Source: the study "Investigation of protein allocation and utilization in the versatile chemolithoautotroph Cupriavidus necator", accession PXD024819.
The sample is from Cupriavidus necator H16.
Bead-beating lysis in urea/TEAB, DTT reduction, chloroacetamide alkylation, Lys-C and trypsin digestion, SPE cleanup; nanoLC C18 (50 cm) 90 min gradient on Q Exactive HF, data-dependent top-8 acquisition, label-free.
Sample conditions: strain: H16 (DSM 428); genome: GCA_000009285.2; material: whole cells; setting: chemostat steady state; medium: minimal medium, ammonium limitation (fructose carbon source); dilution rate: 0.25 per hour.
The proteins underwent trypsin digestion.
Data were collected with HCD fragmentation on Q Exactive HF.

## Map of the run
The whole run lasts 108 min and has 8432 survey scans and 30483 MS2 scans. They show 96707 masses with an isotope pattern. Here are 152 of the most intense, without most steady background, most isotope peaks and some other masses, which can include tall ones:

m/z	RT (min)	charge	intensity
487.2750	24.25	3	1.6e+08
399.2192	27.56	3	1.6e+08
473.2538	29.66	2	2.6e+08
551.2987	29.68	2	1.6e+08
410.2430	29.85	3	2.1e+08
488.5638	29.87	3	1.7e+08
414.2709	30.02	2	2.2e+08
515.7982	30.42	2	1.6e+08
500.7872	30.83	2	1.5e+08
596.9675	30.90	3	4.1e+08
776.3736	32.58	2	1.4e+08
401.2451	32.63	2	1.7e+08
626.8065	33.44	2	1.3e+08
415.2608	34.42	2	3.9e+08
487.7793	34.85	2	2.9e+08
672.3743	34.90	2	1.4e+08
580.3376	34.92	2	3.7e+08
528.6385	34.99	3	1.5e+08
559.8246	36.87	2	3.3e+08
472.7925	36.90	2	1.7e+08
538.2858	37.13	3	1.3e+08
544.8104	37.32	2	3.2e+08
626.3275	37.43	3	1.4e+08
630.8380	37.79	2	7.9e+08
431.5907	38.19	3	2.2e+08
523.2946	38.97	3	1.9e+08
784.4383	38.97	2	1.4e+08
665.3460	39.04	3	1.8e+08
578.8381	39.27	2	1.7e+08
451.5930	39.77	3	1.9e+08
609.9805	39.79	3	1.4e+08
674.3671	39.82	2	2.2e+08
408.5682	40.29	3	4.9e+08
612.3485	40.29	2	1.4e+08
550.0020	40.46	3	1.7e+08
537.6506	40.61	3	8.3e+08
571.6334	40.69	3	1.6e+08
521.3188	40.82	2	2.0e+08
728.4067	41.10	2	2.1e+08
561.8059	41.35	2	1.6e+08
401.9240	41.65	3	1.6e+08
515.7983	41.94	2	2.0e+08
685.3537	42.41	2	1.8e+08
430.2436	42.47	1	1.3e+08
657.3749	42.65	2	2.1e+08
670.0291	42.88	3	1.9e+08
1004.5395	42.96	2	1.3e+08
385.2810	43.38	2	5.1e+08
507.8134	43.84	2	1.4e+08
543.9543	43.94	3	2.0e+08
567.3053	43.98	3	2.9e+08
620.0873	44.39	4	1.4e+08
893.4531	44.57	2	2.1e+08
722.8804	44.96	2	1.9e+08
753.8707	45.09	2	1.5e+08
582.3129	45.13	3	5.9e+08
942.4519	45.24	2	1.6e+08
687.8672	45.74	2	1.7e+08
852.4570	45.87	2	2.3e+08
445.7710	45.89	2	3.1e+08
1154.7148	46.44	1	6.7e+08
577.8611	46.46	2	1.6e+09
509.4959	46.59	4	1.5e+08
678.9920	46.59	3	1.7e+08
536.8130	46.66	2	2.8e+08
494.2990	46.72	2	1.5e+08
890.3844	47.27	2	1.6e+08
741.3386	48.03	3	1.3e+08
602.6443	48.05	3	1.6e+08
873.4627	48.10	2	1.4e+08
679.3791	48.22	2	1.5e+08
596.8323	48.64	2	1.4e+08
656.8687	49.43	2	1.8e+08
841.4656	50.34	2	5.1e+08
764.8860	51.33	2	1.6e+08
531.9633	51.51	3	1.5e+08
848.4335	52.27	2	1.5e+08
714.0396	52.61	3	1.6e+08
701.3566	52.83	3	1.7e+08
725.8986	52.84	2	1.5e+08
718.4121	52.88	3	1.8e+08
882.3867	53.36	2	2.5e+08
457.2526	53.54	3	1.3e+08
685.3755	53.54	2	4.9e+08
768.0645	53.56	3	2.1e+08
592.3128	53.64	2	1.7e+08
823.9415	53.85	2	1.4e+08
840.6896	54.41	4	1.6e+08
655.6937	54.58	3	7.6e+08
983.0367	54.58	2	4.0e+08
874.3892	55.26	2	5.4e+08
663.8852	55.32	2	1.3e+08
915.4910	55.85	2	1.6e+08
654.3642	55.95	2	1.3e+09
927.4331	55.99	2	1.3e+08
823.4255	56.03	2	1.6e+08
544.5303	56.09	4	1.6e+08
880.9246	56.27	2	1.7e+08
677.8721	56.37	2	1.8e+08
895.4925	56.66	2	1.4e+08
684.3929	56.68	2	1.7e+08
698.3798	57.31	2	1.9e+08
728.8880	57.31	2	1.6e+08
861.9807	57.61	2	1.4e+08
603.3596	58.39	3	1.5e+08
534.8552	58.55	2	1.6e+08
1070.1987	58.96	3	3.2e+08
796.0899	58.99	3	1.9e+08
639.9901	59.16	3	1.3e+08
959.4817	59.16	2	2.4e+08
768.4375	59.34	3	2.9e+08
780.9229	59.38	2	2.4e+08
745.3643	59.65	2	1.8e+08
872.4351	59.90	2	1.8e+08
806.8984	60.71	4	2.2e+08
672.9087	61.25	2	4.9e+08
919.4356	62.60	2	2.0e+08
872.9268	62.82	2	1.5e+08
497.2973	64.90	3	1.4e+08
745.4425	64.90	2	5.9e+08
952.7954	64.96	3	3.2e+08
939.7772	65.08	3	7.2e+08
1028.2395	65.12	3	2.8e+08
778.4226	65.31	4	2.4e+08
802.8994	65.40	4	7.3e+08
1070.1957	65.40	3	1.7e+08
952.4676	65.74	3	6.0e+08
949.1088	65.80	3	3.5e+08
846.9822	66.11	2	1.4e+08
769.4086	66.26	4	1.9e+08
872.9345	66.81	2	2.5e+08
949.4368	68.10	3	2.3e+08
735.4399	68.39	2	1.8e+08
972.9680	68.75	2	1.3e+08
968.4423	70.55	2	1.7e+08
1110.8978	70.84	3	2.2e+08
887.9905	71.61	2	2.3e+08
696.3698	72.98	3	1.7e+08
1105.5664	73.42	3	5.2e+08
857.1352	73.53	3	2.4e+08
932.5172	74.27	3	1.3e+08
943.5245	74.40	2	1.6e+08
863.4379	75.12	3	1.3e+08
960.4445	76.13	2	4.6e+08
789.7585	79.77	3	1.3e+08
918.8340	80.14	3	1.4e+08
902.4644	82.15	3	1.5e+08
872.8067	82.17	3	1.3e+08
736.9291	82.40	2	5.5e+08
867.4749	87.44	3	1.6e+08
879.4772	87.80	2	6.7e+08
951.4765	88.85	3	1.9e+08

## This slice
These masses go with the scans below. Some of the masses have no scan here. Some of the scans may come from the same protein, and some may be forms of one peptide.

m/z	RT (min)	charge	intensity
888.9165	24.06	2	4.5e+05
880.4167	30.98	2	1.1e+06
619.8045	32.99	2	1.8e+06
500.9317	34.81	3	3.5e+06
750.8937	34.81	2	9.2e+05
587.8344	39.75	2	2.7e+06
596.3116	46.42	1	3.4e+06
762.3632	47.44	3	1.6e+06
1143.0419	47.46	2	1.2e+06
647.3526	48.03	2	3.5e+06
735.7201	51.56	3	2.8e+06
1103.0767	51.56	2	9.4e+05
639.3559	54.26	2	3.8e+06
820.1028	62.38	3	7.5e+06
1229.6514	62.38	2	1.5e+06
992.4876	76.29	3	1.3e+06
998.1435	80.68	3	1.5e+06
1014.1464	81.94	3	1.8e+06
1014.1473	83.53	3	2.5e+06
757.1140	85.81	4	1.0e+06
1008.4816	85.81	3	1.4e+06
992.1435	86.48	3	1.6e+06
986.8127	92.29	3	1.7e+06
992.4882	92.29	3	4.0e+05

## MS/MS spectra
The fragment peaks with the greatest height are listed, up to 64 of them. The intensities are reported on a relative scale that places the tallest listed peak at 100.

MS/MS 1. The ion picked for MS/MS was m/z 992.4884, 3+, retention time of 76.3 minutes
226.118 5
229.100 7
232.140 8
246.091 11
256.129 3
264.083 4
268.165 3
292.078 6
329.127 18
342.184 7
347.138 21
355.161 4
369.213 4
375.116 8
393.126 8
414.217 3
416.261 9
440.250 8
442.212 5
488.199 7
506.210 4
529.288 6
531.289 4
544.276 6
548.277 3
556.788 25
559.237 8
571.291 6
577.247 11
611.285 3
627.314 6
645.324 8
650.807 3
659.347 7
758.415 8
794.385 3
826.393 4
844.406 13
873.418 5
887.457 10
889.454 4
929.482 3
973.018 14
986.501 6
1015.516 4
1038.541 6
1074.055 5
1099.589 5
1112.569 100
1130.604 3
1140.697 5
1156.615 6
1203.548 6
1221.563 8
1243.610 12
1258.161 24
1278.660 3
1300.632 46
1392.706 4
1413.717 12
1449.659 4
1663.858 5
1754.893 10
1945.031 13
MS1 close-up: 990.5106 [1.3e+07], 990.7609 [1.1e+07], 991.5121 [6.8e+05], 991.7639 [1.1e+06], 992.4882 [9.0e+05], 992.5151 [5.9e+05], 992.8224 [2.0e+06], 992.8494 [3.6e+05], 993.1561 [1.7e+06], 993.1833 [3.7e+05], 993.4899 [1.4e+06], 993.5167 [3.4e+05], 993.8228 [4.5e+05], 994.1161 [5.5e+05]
Fragment annotation: y2 +GR at 232.140; y4 +AL at 416.261; y5 +D at 531.289; y6 +Q at 659.347; y7 +V at 758.415; y8 +E at 887.457; y9 +Q at 1015.516; y10 +P at 1112.569; y10(2+) at 556.788; y11 +M at 1243.610; y12 +G at 1300.632; y13 +L at 1413.717; y16 +PML at 1754.893; b2 +C(cam)M at 292.078; b3 +T at 393.126; b4 +I at 506.210; b5 +A at 577.247; b8 +PGI at 844.406; b11 +FET at 1221.563; b13 +PM at 1449.659; y10-17(2+) at 548.277; b3-18 at 375.116; b4-18 at 488.199; b5-18 at 559.237; b8-18 at 826.393; b11-18 at 1203.548; a2 at 264.083; internal PQ at 226.118; internal PM at 229.100; internal PGI at 268.165; internal PML at 342.184; internal PQE at 355.161; internal PGIFE at 544.276; internal PGIFET at 645.324
Proposed sequence: C(cam)MTIAPGIFETPMLLGMPQEVQDALGR - near certain, 99%
Source protein: 3-hydroxyacyl-CoA dehydrogenase (H16_A0602, Q0KE21)

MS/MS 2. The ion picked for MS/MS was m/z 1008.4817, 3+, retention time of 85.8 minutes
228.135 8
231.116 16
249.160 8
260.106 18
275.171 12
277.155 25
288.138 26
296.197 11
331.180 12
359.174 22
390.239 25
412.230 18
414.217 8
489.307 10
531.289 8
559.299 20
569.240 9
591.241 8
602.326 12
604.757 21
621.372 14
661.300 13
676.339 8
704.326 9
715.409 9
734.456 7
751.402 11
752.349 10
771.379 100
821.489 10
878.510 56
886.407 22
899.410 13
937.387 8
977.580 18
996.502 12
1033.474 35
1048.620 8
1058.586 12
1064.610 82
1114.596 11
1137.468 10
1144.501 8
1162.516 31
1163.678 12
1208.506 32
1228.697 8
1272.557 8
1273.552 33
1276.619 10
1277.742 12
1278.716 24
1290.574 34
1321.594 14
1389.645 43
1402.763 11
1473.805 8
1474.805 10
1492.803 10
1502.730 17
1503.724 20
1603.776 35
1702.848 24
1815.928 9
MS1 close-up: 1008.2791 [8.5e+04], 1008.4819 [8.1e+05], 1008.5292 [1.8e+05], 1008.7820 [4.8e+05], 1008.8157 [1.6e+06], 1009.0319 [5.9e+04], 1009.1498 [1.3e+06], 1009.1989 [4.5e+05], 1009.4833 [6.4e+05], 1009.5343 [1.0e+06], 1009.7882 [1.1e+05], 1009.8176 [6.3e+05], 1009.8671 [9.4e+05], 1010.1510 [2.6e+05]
Fragment annotation: y3 +AGK at 275.171; y4 +H at 412.230; y5 +F at 559.299; y7 +PD at 771.379; y8 +D at 886.407; y9 +F at 1033.474; y10 +E at 1162.516; y11 +Q at 1290.574; y12 +V at 1389.645; y13 +L at 1502.730; y14 +T at 1603.776; y15 +V at 1702.848; y16 +I at 1815.928; b2 +VM at 231.116; b3 +G at 288.138; b4 +A at 359.174; b9 at 937.387; b11 +AE at 1137.468; b12 +A at 1208.506; b13 +I at 1321.594; y10-18 at 1144.501; y11-18 at 1272.557; y11-17 at 1273.552; a4 at 331.180; internal VQ at 228.135; internal MQ at 260.106; y13+i at 1503.724
Proposed sequence: VMGAMQDGFAEAIVTLVQEFDPDFHAGK - near certain, 99%
Source protein: UPF0250 protein H16_A0303 (H16_A0303, Q0KEW7)
Another precursor seems to contribute: YLLVFDPLDGSSNIDVNVSVGSIFSVLR/3 at m/z 1009.20, with b2 at 277.155; b3 at 390.239; b4 at 489.307; y5 at 621.372; y6 at 734.456; b6 at 751.402; y7 at 821.489; y8 at 878.510; y9 at 977.580; y10 at 1064.610; y11 at 1163.678

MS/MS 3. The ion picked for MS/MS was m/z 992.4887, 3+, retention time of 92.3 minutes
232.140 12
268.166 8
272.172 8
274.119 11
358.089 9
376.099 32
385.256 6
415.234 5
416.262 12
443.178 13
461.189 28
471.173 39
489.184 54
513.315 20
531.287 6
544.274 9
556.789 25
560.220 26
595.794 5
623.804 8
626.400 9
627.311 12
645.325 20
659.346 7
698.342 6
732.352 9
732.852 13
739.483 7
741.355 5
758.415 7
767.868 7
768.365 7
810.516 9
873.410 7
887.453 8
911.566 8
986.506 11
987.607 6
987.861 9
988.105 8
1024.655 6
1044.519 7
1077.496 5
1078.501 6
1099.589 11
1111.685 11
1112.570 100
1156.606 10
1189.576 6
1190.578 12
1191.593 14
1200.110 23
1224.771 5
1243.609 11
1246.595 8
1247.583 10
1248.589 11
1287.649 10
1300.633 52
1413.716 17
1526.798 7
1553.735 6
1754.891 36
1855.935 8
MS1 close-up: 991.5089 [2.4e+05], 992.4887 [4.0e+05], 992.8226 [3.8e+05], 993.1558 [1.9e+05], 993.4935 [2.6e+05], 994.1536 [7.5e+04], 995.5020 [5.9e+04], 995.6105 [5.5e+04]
The same precursor as scan 1, but 16 min later. The peaks in common include that scan's y7, y8, y10, y10(2+), y11, y12, y13 and y16.
Fragment annotation: y2 +GR at 232.140; y4 +AL at 416.262; y5 +D at 531.287; y6 +Q at 659.346; y7 +V at 758.415; y8 +E at 887.453; y10 +PQ at 1112.570; y10(2+) at 556.789; y11 +M at 1243.609; y12 +G at 1300.633; y13 +L at 1413.716; y14 +L at 1526.798; y16 +PM at 1754.891; y17 +T at 1855.935; y22(2+) at 1200.110; y22-17(2+) at 1191.593; internal PGI at 268.166; internal PGIF at 415.234; internal PGIFE at 544.274; internal PGIFET at 645.325
Proposed sequence: C(cam)MTIAPGIFETPMLLGMPQEVQDALGR - near certain, 99%
Source protein: 3-hydroxyacyl-CoA dehydrogenase (H16_A0602, Q0KE21)

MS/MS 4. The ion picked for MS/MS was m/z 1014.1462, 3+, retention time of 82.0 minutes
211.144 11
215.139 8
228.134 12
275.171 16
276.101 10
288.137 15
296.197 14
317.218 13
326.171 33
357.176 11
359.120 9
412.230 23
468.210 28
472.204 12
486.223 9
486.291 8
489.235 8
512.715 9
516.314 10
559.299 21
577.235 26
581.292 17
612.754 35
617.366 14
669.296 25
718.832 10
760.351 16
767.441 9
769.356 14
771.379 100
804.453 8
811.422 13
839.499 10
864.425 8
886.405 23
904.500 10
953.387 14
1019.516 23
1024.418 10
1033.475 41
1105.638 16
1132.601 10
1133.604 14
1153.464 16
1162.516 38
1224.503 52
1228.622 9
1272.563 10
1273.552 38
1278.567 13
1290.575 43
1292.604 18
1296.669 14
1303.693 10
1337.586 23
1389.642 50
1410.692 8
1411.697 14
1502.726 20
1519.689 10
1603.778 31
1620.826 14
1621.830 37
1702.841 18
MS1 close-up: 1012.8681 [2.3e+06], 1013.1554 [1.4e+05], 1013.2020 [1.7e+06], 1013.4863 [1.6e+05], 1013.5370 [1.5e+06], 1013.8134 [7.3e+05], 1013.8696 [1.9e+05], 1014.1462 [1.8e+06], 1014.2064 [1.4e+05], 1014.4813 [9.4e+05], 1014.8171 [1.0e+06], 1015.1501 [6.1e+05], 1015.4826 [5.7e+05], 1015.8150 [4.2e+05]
Fragment annotation: y3 +AGK at 275.171; y4 +H at 412.230; y5 +F at 559.299; y7 +PD at 771.379; y8 +D at 886.405; y9 +F at 1033.475; y10 +E at 1162.516; y11 +Q at 1290.575; y12 +V at 1389.642; y13 +L at 1502.726; y14 +T at 1603.778; y15 +V at 1702.841; b3 +VMG at 288.137; b9 at 953.387; b10 +A at 1024.418; b11 +E at 1153.464; b12 +A at 1224.503; b13 +I at 1337.586; y11-18 at 1272.563; y11-17 at 1273.552; b15-18 at 1519.689; internal TL at 215.139; internal VQ at 228.134; internal M(ox)Q at 276.101; internal VQE at 357.176
Proposed sequence: VMGAM(ox)QDGFAEAIVTLVQEFDPDFHAGK selected as M+1 - very likely, 95%
Source protein: UPF0250 protein H16_A0303 (H16_A0303, Q0KEW7)

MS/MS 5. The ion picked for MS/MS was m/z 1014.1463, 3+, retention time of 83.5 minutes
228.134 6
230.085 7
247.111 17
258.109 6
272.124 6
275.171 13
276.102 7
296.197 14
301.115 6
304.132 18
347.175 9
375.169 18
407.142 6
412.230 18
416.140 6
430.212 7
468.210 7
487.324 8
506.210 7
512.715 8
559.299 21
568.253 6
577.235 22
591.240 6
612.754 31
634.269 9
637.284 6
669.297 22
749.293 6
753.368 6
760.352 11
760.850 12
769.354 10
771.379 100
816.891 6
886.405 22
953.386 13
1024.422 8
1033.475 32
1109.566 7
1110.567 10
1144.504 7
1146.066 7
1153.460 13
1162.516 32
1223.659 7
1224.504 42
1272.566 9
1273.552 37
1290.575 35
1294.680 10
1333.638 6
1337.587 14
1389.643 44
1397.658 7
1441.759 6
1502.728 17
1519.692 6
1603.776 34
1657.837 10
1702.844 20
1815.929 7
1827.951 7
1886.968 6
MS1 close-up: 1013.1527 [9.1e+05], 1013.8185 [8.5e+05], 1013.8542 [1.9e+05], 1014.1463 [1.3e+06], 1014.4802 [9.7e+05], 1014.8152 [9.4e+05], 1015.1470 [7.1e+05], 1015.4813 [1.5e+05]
Fragment annotation: y3 +AGK at 275.171; y4 +H at 412.230; y5 +F at 559.299; y7 +PD at 771.379; y8 +D at 886.405; y9 +F at 1033.475; y10 +E at 1162.516; y11 +Q at 1290.575; y12 +V at 1389.643; y13 +L at 1502.728; y14 +T at 1603.776; y15 +V at 1702.844; y16 +I at 1815.929; y17 +A at 1886.968; y21(2+) at 1146.066; b2 +VM(ox) at 247.111; b3 +G at 304.132; b4 +A at 375.169; b5 +M at 506.210; b6 +Q at 634.269; b7 +D at 749.293; b9 +GF at 953.386; b10 +A at 1024.422; b11 +E at 1153.460; b12 +A at 1224.504; b13 +I at 1337.587; y7-18 at 753.368; y10-18 at 1144.504; y11-18 at 1272.566; y11-17 at 1273.552; y11-17(2+) at 637.284; b15-18 at 1519.692; a4 at 347.175; internal VQ at 228.134; internal QE at 258.109; internal AEA at 272.124; internal M(ox)GA at 276.102; internal QDG at 301.115; internal M(ox)GAM at 407.142; internal PDFHA at 568.253
Proposed sequence: VM(ox)GAMQDGFAEAIVTLVQEFDPDFHAGK selected as M+1 - near certain, 99%
Source protein: UPF0250 protein H16_A0303 (H16_A0303, Q0KEW7)

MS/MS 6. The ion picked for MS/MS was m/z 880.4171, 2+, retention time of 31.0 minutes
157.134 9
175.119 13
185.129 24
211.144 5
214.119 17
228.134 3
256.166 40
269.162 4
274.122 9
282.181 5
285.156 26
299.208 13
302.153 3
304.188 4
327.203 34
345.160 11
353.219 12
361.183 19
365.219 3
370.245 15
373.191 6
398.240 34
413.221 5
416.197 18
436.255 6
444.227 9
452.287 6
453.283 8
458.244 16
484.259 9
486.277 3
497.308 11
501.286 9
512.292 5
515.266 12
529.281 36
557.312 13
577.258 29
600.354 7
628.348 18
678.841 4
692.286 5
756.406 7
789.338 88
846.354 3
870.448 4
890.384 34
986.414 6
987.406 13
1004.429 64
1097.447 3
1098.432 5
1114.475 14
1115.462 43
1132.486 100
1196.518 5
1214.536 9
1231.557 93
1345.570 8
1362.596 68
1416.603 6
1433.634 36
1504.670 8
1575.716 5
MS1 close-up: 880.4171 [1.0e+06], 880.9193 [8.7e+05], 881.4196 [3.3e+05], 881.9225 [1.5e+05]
Fragment annotation: y1 +R at 175.119; y3 +GE at 361.183; y5 +SE at 577.258; y6 +D at 692.286; y7 +P at 789.338; y8 +T at 890.384; y9 +N at 1004.429; y10 +Q at 1132.486; y11 +V at 1231.557; y12 +M at 1362.596; y13 +A at 1433.634; y14 +A at 1504.670; y15 +A at 1575.716; b2 +LA at 185.129; b3 +A at 256.166; b4 +A at 327.203; b5 +A at 398.240; b6 +M at 529.281; b7 +V at 628.348; b8 +Q at 756.406; b9 +N at 870.448; y9-18 at 986.414; y9-17 at 987.406; y10-18 at 1114.475; y10-17 at 1115.462; y11-17 at 1214.536; y12-17 at 1345.570; y13-17 at 1416.603; a2 at 157.134; a4 at 299.208; a5 at 370.245; a6 at 501.286; a7 at 600.354; internal AAA at 214.119; internal VQ at 228.134; internal AAM at 274.122; internal AAAA at 285.156; internal AMV at 302.153; internal AAAM at 345.160; internal AAMV at 373.191
Proposed sequence: LAAAAMVQNTPDSEGER - near certain, 99%
Source protein: 3-hydroxyacyl-CoA dehydrogenase (H16_A0602, Q0KE21)

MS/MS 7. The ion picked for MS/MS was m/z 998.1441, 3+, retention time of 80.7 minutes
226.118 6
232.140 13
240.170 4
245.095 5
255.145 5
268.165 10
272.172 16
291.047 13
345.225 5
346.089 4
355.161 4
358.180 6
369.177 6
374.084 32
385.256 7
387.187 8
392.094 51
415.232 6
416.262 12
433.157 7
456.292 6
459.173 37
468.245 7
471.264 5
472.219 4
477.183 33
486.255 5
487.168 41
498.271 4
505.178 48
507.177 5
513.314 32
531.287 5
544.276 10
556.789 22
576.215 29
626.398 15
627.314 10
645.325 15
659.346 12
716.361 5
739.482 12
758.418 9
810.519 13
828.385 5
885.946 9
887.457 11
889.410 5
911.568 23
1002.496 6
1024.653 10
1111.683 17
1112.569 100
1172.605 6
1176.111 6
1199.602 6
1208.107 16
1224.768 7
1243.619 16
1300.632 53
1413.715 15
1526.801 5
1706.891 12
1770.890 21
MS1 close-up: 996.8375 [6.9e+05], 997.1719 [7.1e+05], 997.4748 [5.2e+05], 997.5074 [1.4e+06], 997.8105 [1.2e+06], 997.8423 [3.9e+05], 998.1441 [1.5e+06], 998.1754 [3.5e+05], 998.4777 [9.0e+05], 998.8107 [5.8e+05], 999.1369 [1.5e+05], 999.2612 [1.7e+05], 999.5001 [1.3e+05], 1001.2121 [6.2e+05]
Fragment annotation: y2 +GR at 232.140; y3 +L at 345.225; y4 +A at 416.262; y5 +D at 531.287; y6 +Q at 659.346; y7 +V at 758.418; y8 +E at 887.457; y10 +PQ at 1112.569; y10(2+) at 556.789; y11 +M at 1243.619; y12 +G at 1300.632; y13 +L at 1413.715; y14 +L at 1526.801; y16 +PM(ox) at 1770.890; y16(2+) at 885.946; y22(2+) at 1208.107; y16-64 at 1706.891; y22-64(2+) at 1176.111; y22-17(2+) at 1199.602; internal APG at 226.118; internal PGI at 268.165; internal PQE at 355.161; internal PM(ox)L at 358.180; internal PGIF at 415.232; internal PM(ox)LL at 471.264; internal PGIFE at 544.276; internal PGIFET at 645.325
Proposed sequence: C(cam)MTIAPGIFETPM(ox)LLGMPQEVQDALGR selected as M+1 - likely, 75%; C(cam)M(ox)TIAPGIFETPMLLGMPQEVQDALGR selected as M+1 - long shot, 15%
Source protein: 3-hydroxyacyl-CoA dehydrogenase (H16_A0602, Q0KE21)

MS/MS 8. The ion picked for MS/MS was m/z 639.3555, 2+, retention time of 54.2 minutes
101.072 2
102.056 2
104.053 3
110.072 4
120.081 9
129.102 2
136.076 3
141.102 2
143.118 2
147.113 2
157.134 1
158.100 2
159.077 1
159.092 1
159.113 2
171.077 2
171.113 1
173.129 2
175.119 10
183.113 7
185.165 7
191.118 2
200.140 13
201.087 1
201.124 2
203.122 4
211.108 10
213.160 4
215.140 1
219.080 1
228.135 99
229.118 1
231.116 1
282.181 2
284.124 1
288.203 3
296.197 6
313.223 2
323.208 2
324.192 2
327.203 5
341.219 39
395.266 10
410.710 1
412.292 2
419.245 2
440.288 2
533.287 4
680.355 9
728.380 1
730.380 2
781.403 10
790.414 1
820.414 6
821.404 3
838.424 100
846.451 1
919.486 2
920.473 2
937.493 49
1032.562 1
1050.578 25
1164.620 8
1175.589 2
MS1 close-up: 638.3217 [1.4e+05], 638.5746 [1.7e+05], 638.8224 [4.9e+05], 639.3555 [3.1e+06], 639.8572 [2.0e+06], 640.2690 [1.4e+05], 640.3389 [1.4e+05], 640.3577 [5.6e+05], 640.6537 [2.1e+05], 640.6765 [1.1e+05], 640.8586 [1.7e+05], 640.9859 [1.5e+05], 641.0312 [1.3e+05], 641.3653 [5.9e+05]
Fragment annotation: y1 +R at 175.119; y2 +I at 288.203; y3 +M at 419.245; y4 +N at 533.287; y5 +F at 680.355; y6 +T at 781.403; y7 +G at 838.424; y8 +V at 937.493; y9 +L at 1050.578; y10 +N at 1164.620; b2 +IN at 228.135; b3 +L at 341.219; b4 +V at 440.288; y7-18 at 820.414; y7-17 at 821.404; y7-18(2+) at 410.710; y8-18 at 919.486; y8-17 at 920.473; y9-18 at 1032.562; b2-17 at 211.108; b3-18 at 323.208; b3-17 at 324.192; a2 at 200.140; a3 at 313.223; a4 at 412.292; internal GT at 159.077; internal LV-28 at 185.165; internal LV at 213.160; internal NLV at 327.203; immonium M at 104.053; immonium F at 120.081
Proposed sequence: INLVGTFNMIR - near certain, 99%
Source protein: 3-hydroxyacyl-CoA dehydrogenase (H16_A0602, Q0KE21)

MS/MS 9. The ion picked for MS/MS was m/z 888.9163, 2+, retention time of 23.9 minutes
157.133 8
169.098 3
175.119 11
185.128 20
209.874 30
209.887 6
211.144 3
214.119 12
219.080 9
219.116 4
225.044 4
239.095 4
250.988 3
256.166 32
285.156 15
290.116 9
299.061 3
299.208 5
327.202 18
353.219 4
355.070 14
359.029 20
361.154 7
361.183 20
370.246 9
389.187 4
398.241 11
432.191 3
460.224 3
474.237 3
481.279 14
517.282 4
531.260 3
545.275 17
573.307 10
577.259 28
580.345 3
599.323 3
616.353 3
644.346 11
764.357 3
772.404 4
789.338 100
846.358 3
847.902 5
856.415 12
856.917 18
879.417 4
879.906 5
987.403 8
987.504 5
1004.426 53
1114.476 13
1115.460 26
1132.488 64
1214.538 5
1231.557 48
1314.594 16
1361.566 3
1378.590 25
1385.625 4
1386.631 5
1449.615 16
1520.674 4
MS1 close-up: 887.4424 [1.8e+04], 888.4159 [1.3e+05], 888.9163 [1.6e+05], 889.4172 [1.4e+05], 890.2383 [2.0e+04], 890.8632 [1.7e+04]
Fragment annotation: y1 +R at 175.119; y3 +GE at 361.183; y5 +SE at 577.259; y7 +PD at 789.338; y9 +NT at 1004.426; y10 +Q at 1132.488; y11 +V at 1231.557; y12 +M(ox) at 1378.590; y14 +AA at 1520.674; b2 +LA at 185.128; b3 +A at 256.166; b4 +A at 327.202; b5 +A at 398.241; b6 +M(ox) at 545.275; b7 +V at 644.346; b8 +Q at 772.404; y9-17 at 987.403; y10-18 at 1114.476; y10-17 at 1115.460; y11-17 at 1214.538; y12-64 at 1314.594; y12-17 at 1361.566; y13-64 at 1385.625; b6-64 at 481.279; b7-64 at 580.345; a2 at 157.133; a4 at 299.208; a5 at 370.246; a6 at 517.282; a7 at 616.353; prec-64(2+) at 856.415; prec-18(2+) at 879.417; prec-17(2+) at 879.906; internal AAA at 214.119; internal AM(ox) at 219.080; internal AAAA at 285.156; internal AAM(ox) at 290.116; internal AAAM(ox) at 361.154; internal AAM(ox)V at 389.187; prec-64(2+)+i at 856.917; y13-64+i at 1386.631
Proposed sequence: LAAAAM(ox)VQNTPDSEGER selected as M+1 - near certain, 99%
Source protein: 3-hydroxyacyl-CoA dehydrogenase (H16_A0602, Q0KE21)

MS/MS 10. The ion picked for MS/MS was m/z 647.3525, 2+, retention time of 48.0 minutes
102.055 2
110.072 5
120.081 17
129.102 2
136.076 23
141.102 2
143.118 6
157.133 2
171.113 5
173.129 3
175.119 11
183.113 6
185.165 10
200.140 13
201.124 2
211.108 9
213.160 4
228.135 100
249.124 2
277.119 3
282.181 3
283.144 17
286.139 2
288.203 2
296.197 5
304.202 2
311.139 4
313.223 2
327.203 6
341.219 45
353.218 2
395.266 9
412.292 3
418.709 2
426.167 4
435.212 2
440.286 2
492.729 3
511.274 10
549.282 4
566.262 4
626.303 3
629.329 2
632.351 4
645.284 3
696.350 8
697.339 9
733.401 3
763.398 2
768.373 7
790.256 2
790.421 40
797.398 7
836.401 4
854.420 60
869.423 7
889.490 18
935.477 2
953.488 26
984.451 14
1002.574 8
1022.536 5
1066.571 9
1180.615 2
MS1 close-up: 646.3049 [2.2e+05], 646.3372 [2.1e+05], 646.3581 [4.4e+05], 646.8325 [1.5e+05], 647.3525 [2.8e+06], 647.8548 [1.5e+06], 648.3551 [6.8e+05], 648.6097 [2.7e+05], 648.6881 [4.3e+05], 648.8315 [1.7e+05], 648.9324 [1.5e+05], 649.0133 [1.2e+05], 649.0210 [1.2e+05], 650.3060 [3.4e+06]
Against scan 8, the neutral mass is about 15.99 Da heavier. Recurring here: scan 8's b2, b3, b4, y1 and y2. Shifted by that mass: that scan's y4 to 549.282, y5 to 696.350, y6 to 797.398, y7 to 854.420, y8 to 953.488.
Fragment annotation: y1 +R at 175.119; y2 +I at 288.203; y4 +NM(ox) at 549.282; y5 +F at 696.350; y6 +T at 797.398; y7 +G at 854.420; y8 +V at 953.488; y9 +L at 1066.571; y10 +N at 1180.615; b2 +IN at 228.135; b3 +L at 341.219; b4 +V at 440.286; y5-64 at 632.351; y6-64 at 733.401; y7-64 at 790.421; y7-18 at 836.401; y7-18(2+) at 418.709; y8-64 at 889.490; y8-18 at 935.477; y9-64 at 1002.574; b2-17 at 211.108; a2 at 200.140; a3 at 313.223; a4 at 412.292; internal LV-28 at 185.165; internal LV at 213.160; internal TF at 249.124; internal NLV at 327.203; immonium F at 120.081
Proposed sequence: INLVGTFNM(ox)IR - near certain, 99%
Source protein: 3-hydroxyacyl-CoA dehydrogenase (H16_A0602, Q0KE21)

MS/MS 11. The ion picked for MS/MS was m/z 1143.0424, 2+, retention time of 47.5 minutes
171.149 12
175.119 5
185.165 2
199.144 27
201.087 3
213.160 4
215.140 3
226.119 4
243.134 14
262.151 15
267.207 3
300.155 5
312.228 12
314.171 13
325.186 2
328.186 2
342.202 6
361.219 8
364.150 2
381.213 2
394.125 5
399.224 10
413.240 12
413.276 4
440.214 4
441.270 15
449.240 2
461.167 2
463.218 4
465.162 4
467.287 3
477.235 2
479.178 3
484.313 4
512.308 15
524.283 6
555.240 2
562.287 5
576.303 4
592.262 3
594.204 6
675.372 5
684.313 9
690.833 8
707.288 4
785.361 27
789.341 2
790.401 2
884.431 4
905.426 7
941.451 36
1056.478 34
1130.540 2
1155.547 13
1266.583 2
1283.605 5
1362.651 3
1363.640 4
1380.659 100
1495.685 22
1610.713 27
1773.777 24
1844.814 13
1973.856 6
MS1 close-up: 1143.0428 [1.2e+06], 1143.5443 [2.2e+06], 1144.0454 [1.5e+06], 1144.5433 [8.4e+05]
Fragment annotation: y1 +R at 175.119; y2 +S at 262.151; y3 +V at 361.219; y4 +Y at 524.283; y5 +C(cam) at 684.313; y6 +T at 785.361; y7 +V at 884.431; y8 +G at 941.451; y9 +D at 1056.478; y10 +V at 1155.547; y11 +Q at 1283.605; y12 +P at 1380.659; y12(2+) at 690.833; y13 +D at 1495.685; y14 +D at 1610.713; y15 +Y at 1773.777; y16 +A at 1844.814; y17 +E at 1973.856; b2 +VV at 199.144; b3 +I at 312.228; b4 +E at 441.270; b5 +A at 512.308; b6 +Y at 675.372; b7 +D at 790.401; b8 +D at 905.426; b10 +PQ at 1130.540; y11-17 at 1266.583; y12-18 at 1362.651; y12-17 at 1363.640; a2 at 171.149; a4 at 413.276; a5 at 484.313; internal VI-28 at 185.165; internal EA at 201.087; internal VI at 213.160; internal IE-28 at 215.140; internal PQ at 226.119; internal IE at 243.134; internal IEA at 314.171; internal PQV at 325.186; internal VIE at 342.202; internal EAY at 364.150; internal YDD at 394.125; internal VIEA at 413.240; internal DPQV at 440.214; internal AYDD at 465.162; internal IEAY at 477.235; internal EAYD at 479.178
Proposed sequence: VVIEAYDDPQVDGVTC(cam)YVSR - near certain, 99%
Source protein: CREA signal peptide protein (H16_B1237, Q0K1U7)

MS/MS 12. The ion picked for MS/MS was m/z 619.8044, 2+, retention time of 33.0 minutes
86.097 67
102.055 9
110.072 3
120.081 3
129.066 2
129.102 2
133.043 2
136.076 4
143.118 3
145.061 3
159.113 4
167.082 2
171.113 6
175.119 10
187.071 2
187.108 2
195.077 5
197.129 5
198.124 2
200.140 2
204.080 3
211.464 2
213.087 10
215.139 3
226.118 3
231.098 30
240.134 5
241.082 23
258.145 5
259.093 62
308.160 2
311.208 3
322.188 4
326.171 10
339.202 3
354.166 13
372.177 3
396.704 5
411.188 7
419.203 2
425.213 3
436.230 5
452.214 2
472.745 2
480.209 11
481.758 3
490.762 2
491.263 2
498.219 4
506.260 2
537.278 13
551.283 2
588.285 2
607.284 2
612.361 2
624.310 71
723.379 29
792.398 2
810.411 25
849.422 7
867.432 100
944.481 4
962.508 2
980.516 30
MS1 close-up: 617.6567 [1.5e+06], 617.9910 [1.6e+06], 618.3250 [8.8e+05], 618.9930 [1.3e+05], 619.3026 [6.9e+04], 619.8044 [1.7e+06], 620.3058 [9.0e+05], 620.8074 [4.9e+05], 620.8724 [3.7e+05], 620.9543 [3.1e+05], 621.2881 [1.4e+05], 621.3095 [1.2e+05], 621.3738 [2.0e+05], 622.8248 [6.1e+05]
Fragment annotation: y1 +R at 175.119; y2 +F at 322.188; y3 +N at 436.230; y4 +T at 537.278; y5 +S at 624.310; y6 +V at 723.379; y7 +S at 810.411; y8 +G at 867.432; y9 +I at 980.516; y9(2+) at 490.762; b2 +EE at 259.093; b3 +I at 372.177; y3-17 at 419.203; y5-17 at 607.284; y7-18 at 792.398; y7-18(2+) at 396.704; y8-18 at 849.422; y8-18(2+) at 425.213; y9-18 at 962.508; y9-18(2+) at 481.758; b2-18 at 241.082; b3-18 at 354.166; b4-18 at 411.188; b5-18 at 498.219; a1 at 102.055; a2 at 231.098; internal IG-28 at 143.118; internal GS at 145.061; internal SV-28 at 159.113; internal IG at 171.113; internal SV at 187.108; internal IGS-18 at 240.134; internal IGS at 258.145; immonium L/I at 86.097; immonium F at 120.081; y9(2+)+i at 491.263
Proposed sequence: EEIGSVSTNFR - near certain, 99%
Source protein: CREA signal peptide protein (H16_B1237, Q0K1U7)

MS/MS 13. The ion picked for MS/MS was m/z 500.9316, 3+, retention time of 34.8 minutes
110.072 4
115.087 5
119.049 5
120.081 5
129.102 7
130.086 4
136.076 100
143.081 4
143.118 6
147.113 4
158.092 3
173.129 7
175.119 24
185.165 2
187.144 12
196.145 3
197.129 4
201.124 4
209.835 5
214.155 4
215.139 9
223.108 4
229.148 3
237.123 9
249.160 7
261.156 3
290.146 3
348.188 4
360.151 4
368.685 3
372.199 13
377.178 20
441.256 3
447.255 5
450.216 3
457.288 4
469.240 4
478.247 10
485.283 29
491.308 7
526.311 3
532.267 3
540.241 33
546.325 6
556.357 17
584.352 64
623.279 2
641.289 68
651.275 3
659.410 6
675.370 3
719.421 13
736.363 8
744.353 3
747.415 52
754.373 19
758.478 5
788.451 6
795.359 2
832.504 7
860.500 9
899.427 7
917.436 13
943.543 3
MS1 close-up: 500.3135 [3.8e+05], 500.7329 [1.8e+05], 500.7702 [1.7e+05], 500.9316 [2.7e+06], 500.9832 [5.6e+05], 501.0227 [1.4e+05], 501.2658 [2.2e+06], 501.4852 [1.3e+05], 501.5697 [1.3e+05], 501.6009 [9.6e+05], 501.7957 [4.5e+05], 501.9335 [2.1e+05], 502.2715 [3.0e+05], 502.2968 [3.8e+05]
Fragment annotation: y1 +R at 175.119; y2 +D at 290.146; y3 +S at 377.178; y4 +Y at 540.241; y5 +T at 641.289; y6 +L at 754.373; y7 +Y at 917.436; b3 +RNT at 372.199; b4 +L at 485.283; b5 +V at 584.352; b6 +Y at 747.415; b7 +L at 860.500; y1-17 at 158.092; y3-17 at 360.151; y5-18 at 623.279; y6-18 at 736.363; y6-18(2+) at 368.685; y7-18 at 899.427; y7-18(2+) at 450.216; b8-18 at 943.543; a4 at 457.288; a5 at 556.357; a6 at 719.421; a7 at 832.504; internal TL-28 at 187.144; internal TL-18 at 197.129; internal TL at 215.139; immonium Y at 136.076
Proposed sequence: RNTLVYLTYSDR - near certain, 99%
Source protein: CREA signal peptide protein (H16_B1237, Q0K1U7)

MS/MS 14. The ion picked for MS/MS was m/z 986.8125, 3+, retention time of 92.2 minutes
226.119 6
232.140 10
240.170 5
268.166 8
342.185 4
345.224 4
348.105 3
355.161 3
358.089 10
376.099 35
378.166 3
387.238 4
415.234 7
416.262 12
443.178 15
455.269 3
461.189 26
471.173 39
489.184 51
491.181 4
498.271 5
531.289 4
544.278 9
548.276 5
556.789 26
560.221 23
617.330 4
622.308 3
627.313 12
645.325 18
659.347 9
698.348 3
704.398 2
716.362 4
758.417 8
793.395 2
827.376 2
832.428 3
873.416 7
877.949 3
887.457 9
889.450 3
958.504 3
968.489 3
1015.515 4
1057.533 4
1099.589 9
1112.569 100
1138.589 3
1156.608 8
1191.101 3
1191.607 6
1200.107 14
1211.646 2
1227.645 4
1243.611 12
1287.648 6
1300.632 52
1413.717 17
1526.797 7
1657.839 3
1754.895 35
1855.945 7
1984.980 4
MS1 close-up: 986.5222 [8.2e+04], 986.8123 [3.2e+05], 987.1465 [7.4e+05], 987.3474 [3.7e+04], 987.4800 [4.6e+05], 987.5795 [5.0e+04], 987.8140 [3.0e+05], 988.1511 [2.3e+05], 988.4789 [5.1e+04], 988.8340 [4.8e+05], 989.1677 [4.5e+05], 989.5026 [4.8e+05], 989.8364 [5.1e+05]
Against scan 1, this peptide measures about 17.03 Da lighter. Recurring here: that scan's y8, y9, y10, y10(2+), y11, y12, y13 and y16. Shifted by that mass: scan 1's b3 to 376.099, b4 to 489.184, b5 to 560.221, b8 to 827.376.
Fragment annotation: y2 +GR at 232.140; y3 +L at 345.224; y4 +A at 416.262; y5 +D at 531.289; y6 +Q at 659.347; y7 +V at 758.417; y8 +E at 887.457; y9 +Q at 1015.515; y10 +P at 1112.569; y10(2+) at 556.789; y11 +M at 1243.611; y11(2+) at 622.308; y12 +G at 1300.632; y13 +L at 1413.717; y14 +L at 1526.797; y15 +M at 1657.839; y16 +P at 1754.895; y16(2+) at 877.949; y17 +T at 1855.945; y18 +E at 1984.980; y22(2+) at 1200.107; b3 +C(pyrocam)MT at 376.099; b4 +I at 489.184; b5 +A at 560.221; b8 +PGI at 827.376; y10-17(2+) at 548.276; y19-18(2+) at 1057.533; y22-18(2+) at 1191.101; b3-18 at 358.089; b4-18 at 471.173; a3 at 348.105; a4 at 461.189; internal PQ at 226.119; internal PGI at 268.166; internal PML at 342.185; internal PQE at 355.161; internal FET at 378.166; internal PGIF at 415.234; internal PMLL at 455.269; internal PGIFE at 544.278; internal PGIFET at 645.325; y22-18(2+)+i at 1191.607
Proposed sequence: C(pyrocam)MTIAPGIFETPMLLGMPQEVQDALGR - likely, 70%
Source protein: 3-hydroxyacyl-CoA dehydrogenase (H16_A0602, Q0KE21), if the peptide is right

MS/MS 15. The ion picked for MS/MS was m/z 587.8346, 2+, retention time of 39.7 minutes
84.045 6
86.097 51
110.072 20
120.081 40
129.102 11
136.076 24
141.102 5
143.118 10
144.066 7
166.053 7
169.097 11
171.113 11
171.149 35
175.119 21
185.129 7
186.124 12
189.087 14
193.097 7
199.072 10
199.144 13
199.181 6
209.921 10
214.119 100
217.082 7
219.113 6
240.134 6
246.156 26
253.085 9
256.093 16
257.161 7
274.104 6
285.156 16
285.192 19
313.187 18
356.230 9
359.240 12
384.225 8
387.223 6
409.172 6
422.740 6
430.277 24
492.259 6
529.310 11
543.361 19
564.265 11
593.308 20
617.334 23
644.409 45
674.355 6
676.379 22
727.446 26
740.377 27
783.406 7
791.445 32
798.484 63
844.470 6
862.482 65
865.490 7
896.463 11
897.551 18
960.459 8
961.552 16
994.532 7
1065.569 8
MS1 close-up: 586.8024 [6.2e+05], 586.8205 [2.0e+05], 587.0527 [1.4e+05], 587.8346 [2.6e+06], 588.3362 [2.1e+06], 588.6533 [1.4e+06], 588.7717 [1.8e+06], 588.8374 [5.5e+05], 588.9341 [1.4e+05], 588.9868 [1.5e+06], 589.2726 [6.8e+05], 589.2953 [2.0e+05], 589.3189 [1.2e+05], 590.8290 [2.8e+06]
Fragment annotation: y1 +R at 175.119; y2 +A at 246.156; y3 +I at 359.240; y4 +A at 430.277; y5 +L at 543.361; y6 +T at 644.409; y7 +M(ox) at 791.445; y8 +A at 862.482; y9 +V at 961.552; b3 +GGV at 214.119; b4 +V at 313.187; b5 +A at 384.225; y7-64 at 727.446; y7-18(2+) at 387.223; y8-64 at 798.484; y8-18 at 844.470; y8-18(2+) at 422.740; y9-64 at 897.551; a3 at 186.124; a4 at 285.192; a5 at 356.230; internal VA-28 at 143.118; internal VA at 171.113; internal VV-28 at 171.149; internal LA at 185.129; internal VV at 199.144; immonium L/I at 86.097
Proposed sequence: GGVVAM(ox)TLAIAR - near certain, 99%
Source protein: 3-hydroxyacyl-CoA dehydrogenase (H16_A0602, Q0KE21)

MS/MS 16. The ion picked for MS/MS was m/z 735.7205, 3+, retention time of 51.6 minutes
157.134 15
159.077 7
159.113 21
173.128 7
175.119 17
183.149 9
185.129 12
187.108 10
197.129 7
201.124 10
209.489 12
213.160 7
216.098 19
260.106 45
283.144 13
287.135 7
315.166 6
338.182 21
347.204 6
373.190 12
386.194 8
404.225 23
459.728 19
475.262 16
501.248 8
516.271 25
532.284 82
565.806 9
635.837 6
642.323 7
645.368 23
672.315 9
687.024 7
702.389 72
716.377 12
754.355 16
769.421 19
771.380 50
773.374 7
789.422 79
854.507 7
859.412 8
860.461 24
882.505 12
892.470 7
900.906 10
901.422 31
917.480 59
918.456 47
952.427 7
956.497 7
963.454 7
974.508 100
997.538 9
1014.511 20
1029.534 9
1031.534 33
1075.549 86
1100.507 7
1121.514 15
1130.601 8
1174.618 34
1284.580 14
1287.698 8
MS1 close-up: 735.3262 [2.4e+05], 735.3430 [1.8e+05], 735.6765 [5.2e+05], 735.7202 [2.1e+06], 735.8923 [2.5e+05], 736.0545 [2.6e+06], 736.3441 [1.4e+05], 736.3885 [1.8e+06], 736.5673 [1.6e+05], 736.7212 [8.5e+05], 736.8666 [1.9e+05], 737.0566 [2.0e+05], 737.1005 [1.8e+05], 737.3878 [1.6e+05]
Fragment annotation: y1 +R at 175.119; y3 +TA at 347.204; y4 +G at 404.225; y5 +A at 475.262; y6 +G at 532.284; y7 +L at 645.368; y8 +G at 702.389; y9 +S at 789.422; y10 +A at 860.461; y11 +G at 917.480; y12 +G at 974.508; y13 +T at 1075.549; y14 +V at 1174.618; y15 +I at 1287.698; b2 +MQ at 260.106; b3 +I at 373.190; b4 +Q at 501.248; b6 +GN at 672.315; b7 +V at 771.380; b8 +F at 918.456; b9 +I at 1031.534; b10 +V at 1130.601; y12-18 at 956.497; y15-17(2+) at 635.837; b7-17 at 754.355; b8-17 at 901.422; b9-17 at 1014.511; internal TG at 159.077; internal VT-28 at 173.128; internal VT at 201.124; internal IV at 213.160; internal TGG at 216.098; internal TGGA at 287.135; internal VTGG at 315.166
Proposed sequence: MQIQGNVFIVTGGASGLGAGTAR - near certain, 99%
Source protein: 3-hydroxyacyl-CoA dehydrogenase (H16_A0602, Q0KE21)

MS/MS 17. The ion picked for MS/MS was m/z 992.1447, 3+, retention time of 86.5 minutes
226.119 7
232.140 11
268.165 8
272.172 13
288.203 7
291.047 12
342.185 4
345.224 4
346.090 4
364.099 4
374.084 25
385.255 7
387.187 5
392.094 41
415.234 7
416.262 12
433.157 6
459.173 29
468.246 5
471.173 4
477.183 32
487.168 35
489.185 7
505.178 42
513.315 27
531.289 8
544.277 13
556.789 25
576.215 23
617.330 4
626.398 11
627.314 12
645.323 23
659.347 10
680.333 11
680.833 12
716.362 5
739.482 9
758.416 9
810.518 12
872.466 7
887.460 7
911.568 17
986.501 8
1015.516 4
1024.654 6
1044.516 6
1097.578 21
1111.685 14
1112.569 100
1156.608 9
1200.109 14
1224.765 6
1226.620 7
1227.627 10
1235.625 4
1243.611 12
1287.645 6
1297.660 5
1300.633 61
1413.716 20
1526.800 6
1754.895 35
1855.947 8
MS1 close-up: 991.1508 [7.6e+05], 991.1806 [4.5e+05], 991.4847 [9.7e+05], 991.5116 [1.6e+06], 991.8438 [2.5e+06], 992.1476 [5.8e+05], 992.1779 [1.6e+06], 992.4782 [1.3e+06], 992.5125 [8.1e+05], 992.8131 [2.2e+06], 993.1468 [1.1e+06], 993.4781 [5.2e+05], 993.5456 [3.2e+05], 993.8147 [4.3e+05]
Compared with scan 1, this peptide measures about 1.03 Da lighter. Recurring here: that scan's y8, y9, y10, y10(2+), y11, y12, y13 and y16. Moved by the same mass: that scan's b2 to 291.047, b3 to 392.094, b4 to 505.178, b5 to 576.215.
Fragment annotation: y2 +GR at 232.140; y3 +L at 345.224; y4 +A at 416.262; y5 +D at 531.289; y6 +Q at 659.347; y7 +V at 758.416; y8 +E at 887.460; y9 +Q at 1015.516; y10 +P at 1112.569; y10(2+) at 556.789; y11 +M at 1243.611; y12 +G at 1300.633; y13 +L at 1413.716; y14 +L at 1526.800; y16 +PM at 1754.895; y17 +T at 1855.947; y22(2+) at 1200.109; y23(2+) +A at 1235.625; b2 +C(pyrocam)M(ox) at 291.047; b3 +T at 392.094; b4 +I at 505.178; b5 +A at 576.215; y23-18(2+) at 1226.620; b3-18 at 374.084; b4-18 at 487.168; a3 at 364.099; a4 at 477.183; internal PQ at 226.119; internal PGI at 268.165; internal PML at 342.185; internal PGIF at 415.234; internal PGIFE at 544.277; internal PGIFET at 645.323
Proposed sequence: C(pyrocam)M(ox)TIAPGIFETPMLLGMPQEVQDALGR - very likely, 90%
Source protein: 3-hydroxyacyl-CoA dehydrogenase (H16_A0602, Q0KE21)

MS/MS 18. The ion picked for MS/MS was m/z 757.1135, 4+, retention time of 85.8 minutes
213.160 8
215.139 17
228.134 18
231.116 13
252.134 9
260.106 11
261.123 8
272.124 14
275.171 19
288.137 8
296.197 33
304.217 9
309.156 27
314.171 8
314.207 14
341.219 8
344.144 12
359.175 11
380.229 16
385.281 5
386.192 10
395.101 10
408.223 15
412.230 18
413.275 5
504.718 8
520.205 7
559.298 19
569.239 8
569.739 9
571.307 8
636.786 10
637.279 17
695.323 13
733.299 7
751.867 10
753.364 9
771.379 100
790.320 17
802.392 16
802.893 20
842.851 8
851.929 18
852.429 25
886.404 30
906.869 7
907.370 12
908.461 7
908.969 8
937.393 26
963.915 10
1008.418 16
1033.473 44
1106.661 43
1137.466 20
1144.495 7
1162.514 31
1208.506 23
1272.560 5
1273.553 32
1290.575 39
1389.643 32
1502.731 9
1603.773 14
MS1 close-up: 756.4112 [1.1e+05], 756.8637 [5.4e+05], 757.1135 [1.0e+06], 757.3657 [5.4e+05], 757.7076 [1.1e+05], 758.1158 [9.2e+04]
Fragment annotation: y3 +AGK at 275.171; y4 +H at 412.230; y5 +F at 559.298; y7 +PD at 771.379; y7(2+) at 386.192; y8 +D at 886.404; y9 +F at 1033.473; y10 +E at 1162.514; y11 +Q at 1290.575; y12 +V at 1389.643; y12(2+) at 695.323; y13 +L at 1502.731; y13(2+) at 751.867; y14 +T at 1603.773; y14(2+) at 802.392; y15(2+) +V at 851.929; y16(2+) +I at 908.461; b2 +VM at 231.116; b3 +G at 288.137; b4 +A at 359.175; b7 +MQD at 733.299; b8 +G at 790.320; b9 +F at 937.393; b10 +A at 1008.418; b11 +E at 1137.466; b12 +A at 1208.506; y7-18 at 753.364; y10-18 at 1144.495; y11-18 at 1272.560; y11-17 at 1273.553; y11-18(2+) at 636.786; y11-17(2+) at 637.279; internal IV at 213.160; internal TL at 215.139; internal VQ at 228.134; internal MQ at 260.106; internal AEA at 272.124; internal IVT-18 at 296.197; internal EAI at 314.171; internal IVT at 314.207; internal LVQ at 341.219; internal VTLV at 413.275; internal QEFD at 520.205; y14(2+)+i at 802.893; y15(2+)+i at 852.429; y16(2+)+i at 908.969
Proposed sequence: VMGAMQDGFAEAIVTLVQEFDPDFHAGK selected as M+2 - near certain, 99%
Source protein: UPF0250 protein H16_A0303 (H16_A0303, Q0KEW7)

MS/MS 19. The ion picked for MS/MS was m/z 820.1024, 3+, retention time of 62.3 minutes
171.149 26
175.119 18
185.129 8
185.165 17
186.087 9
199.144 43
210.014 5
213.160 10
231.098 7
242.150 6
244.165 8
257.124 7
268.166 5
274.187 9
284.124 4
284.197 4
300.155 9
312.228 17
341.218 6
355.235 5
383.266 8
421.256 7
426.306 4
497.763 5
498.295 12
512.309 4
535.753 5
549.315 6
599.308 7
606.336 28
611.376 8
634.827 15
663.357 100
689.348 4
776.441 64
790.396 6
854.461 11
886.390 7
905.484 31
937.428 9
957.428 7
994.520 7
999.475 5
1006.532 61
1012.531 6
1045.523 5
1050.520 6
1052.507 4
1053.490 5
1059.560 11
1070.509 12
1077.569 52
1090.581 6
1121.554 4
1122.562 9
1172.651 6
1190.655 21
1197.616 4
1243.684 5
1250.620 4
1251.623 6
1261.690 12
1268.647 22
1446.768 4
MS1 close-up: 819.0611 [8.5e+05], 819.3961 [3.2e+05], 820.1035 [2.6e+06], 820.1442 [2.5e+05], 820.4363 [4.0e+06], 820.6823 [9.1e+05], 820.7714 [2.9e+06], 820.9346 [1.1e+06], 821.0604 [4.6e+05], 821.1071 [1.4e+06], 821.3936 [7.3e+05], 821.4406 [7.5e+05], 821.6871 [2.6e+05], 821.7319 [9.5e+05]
Fragment annotation: y1 +R at 175.119; y2 +V at 274.187; y3 +F at 421.256; y4 +Q at 549.315; y5 +G at 606.336; y6 +G at 663.357; y7 +L at 776.441; y8 +E at 905.484; y9 +T at 1006.532; y10 +A at 1077.569; y11 +L at 1190.655; y12 +A at 1261.690; y14 +GQ at 1446.768; b2 +VV at 199.144; b3 +I at 312.228; b4 +A at 383.266; b5 +D at 498.295; b6 +L at 611.376; b8 +NE at 854.461; b10 +SA at 1012.531; b12 +GQ at 1197.616; b13 +A at 1268.647; y10-18 at 1059.560; y11-18 at 1172.651; y12-18 at 1243.684; b10-18 at 994.520; b13-17 at 1251.623; a2 at 171.149; internal IA at 185.129; internal VI-28 at 185.165; internal GQ at 186.087; internal VI at 213.160; internal TE at 231.098; internal AGQ at 257.124; internal VIA at 284.197; internal IAD at 300.155
Proposed sequence: VVIADLNESAGQALATELGGQFVR - near certain, 99%
Source protein: 3-hydroxyacyl-CoA dehydrogenase (H16_A0602, Q0KE21)

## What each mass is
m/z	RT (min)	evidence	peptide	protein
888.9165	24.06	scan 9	LAAAAM(ox)VQNTPDSEGER selected as M+1	3-hydroxyacyl-CoA dehydrogenase (Q0KE21)
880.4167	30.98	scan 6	LAAAAMVQNTPDSEGER	3-hydroxyacyl-CoA dehydrogenase (Q0KE21)
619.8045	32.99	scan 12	EEIGSVSTNFR	CREA signal peptide protein (Q0K1U7)
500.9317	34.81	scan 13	RNTLVYLTYSDR	CREA signal peptide protein (Q0K1U7)
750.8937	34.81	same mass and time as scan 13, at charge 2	RNTLVYLTYSDR	CREA signal peptide protein (Q0K1U7)
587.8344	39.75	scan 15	GGVVAM(ox)TLAIAR	3-hydroxyacyl-CoA dehydrogenase (Q0KE21)
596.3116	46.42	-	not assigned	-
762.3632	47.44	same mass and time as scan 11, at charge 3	VVIEAYDDPQVDGVTC(cam)YVSR	CREA signal peptide protein (Q0K1U7)
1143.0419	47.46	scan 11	VVIEAYDDPQVDGVTC(cam)YVSR	CREA signal peptide protein (Q0K1U7)
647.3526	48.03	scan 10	INLVGTFNM(ox)IR	3-hydroxyacyl-CoA dehydrogenase (Q0KE21)
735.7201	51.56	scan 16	MQIQGNVFIVTGGASGLGAGTAR	3-hydroxyacyl-CoA dehydrogenase (Q0KE21)
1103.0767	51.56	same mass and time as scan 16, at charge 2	MQIQGNVFIVTGGASGLGAGTAR	3-hydroxyacyl-CoA dehydrogenase (Q0KE21)
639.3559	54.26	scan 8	INLVGTFNMIR	3-hydroxyacyl-CoA dehydrogenase (Q0KE21)
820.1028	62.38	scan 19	VVIADLNESAGQALATELGGQFVR	3-hydroxyacyl-CoA dehydrogenase (Q0KE21)
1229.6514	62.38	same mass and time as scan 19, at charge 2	VVIADLNESAGQALATELGGQFVR	3-hydroxyacyl-CoA dehydrogenase (Q0KE21)
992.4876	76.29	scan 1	C(cam)MTIAPGIFETPMLLGMPQEVQDALGR	3-hydroxyacyl-CoA dehydrogenase (Q0KE21)
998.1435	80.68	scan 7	C(cam)MTIAPGIFETPM(ox)LLGMPQEVQDALGR selected as M+1 (site uncertain)	3-hydroxyacyl-CoA dehydrogenase (Q0KE21)
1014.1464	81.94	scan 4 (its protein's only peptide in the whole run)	VMGAM(ox)QDGFAEAIVTLVQEFDPDFHAGK selected as M+1	UPF0250 protein H16_A0303 (Q0KEW7) (rests on one peptide)
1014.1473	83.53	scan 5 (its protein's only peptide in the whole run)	VM(ox)GAMQDGFAEAIVTLVQEFDPDFHAGK selected as M+1	UPF0250 protein H16_A0303 (Q0KEW7) (rests on one peptide)
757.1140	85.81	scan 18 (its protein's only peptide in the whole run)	VMGAMQDGFAEAIVTLVQEFDPDFHAGK selected as M+2	UPF0250 protein H16_A0303 (Q0KEW7) (rests on one peptide)
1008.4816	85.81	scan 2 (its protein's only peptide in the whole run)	VMGAMQDGFAEAIVTLVQEFDPDFHAGK	UPF0250 protein H16_A0303 (Q0KEW7) (rests on one peptide)
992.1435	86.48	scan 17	C(pyrocam)M(ox)TIAPGIFETPMLLGMPQEVQDALGR	3-hydroxyacyl-CoA dehydrogenase (Q0KE21)
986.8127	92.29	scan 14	C(pyrocam)MTIAPGIFETPMLLGMPQEVQDALGR (uncertain)	3-hydroxyacyl-CoA dehydrogenase (Q0KE21), if the peptide is right
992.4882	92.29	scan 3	C(cam)MTIAPGIFETPMLLGMPQEVQDALGR	3-hydroxyacyl-CoA dehydrogenase (Q0KE21)

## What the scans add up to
- Scans 1, 3, 6, 7, 8, 9, 10, 15, 16, 17 and 19: 6 peptides of 3-hydroxyacyl-CoA dehydrogenase (H16_A0602, Q0KE21). These scans cover residues 1-23, 32-55, 110-137, 163-174 and 183-209 of its 252 residues. Scan 14 may belong here too.
- Scans 11, 12 and 13: 3 peptides of CREA signal peptide protein (H16_B1237, Q0K1U7). These scans cover residues 26-36, 43-62 and 125-136 of its 160 residues.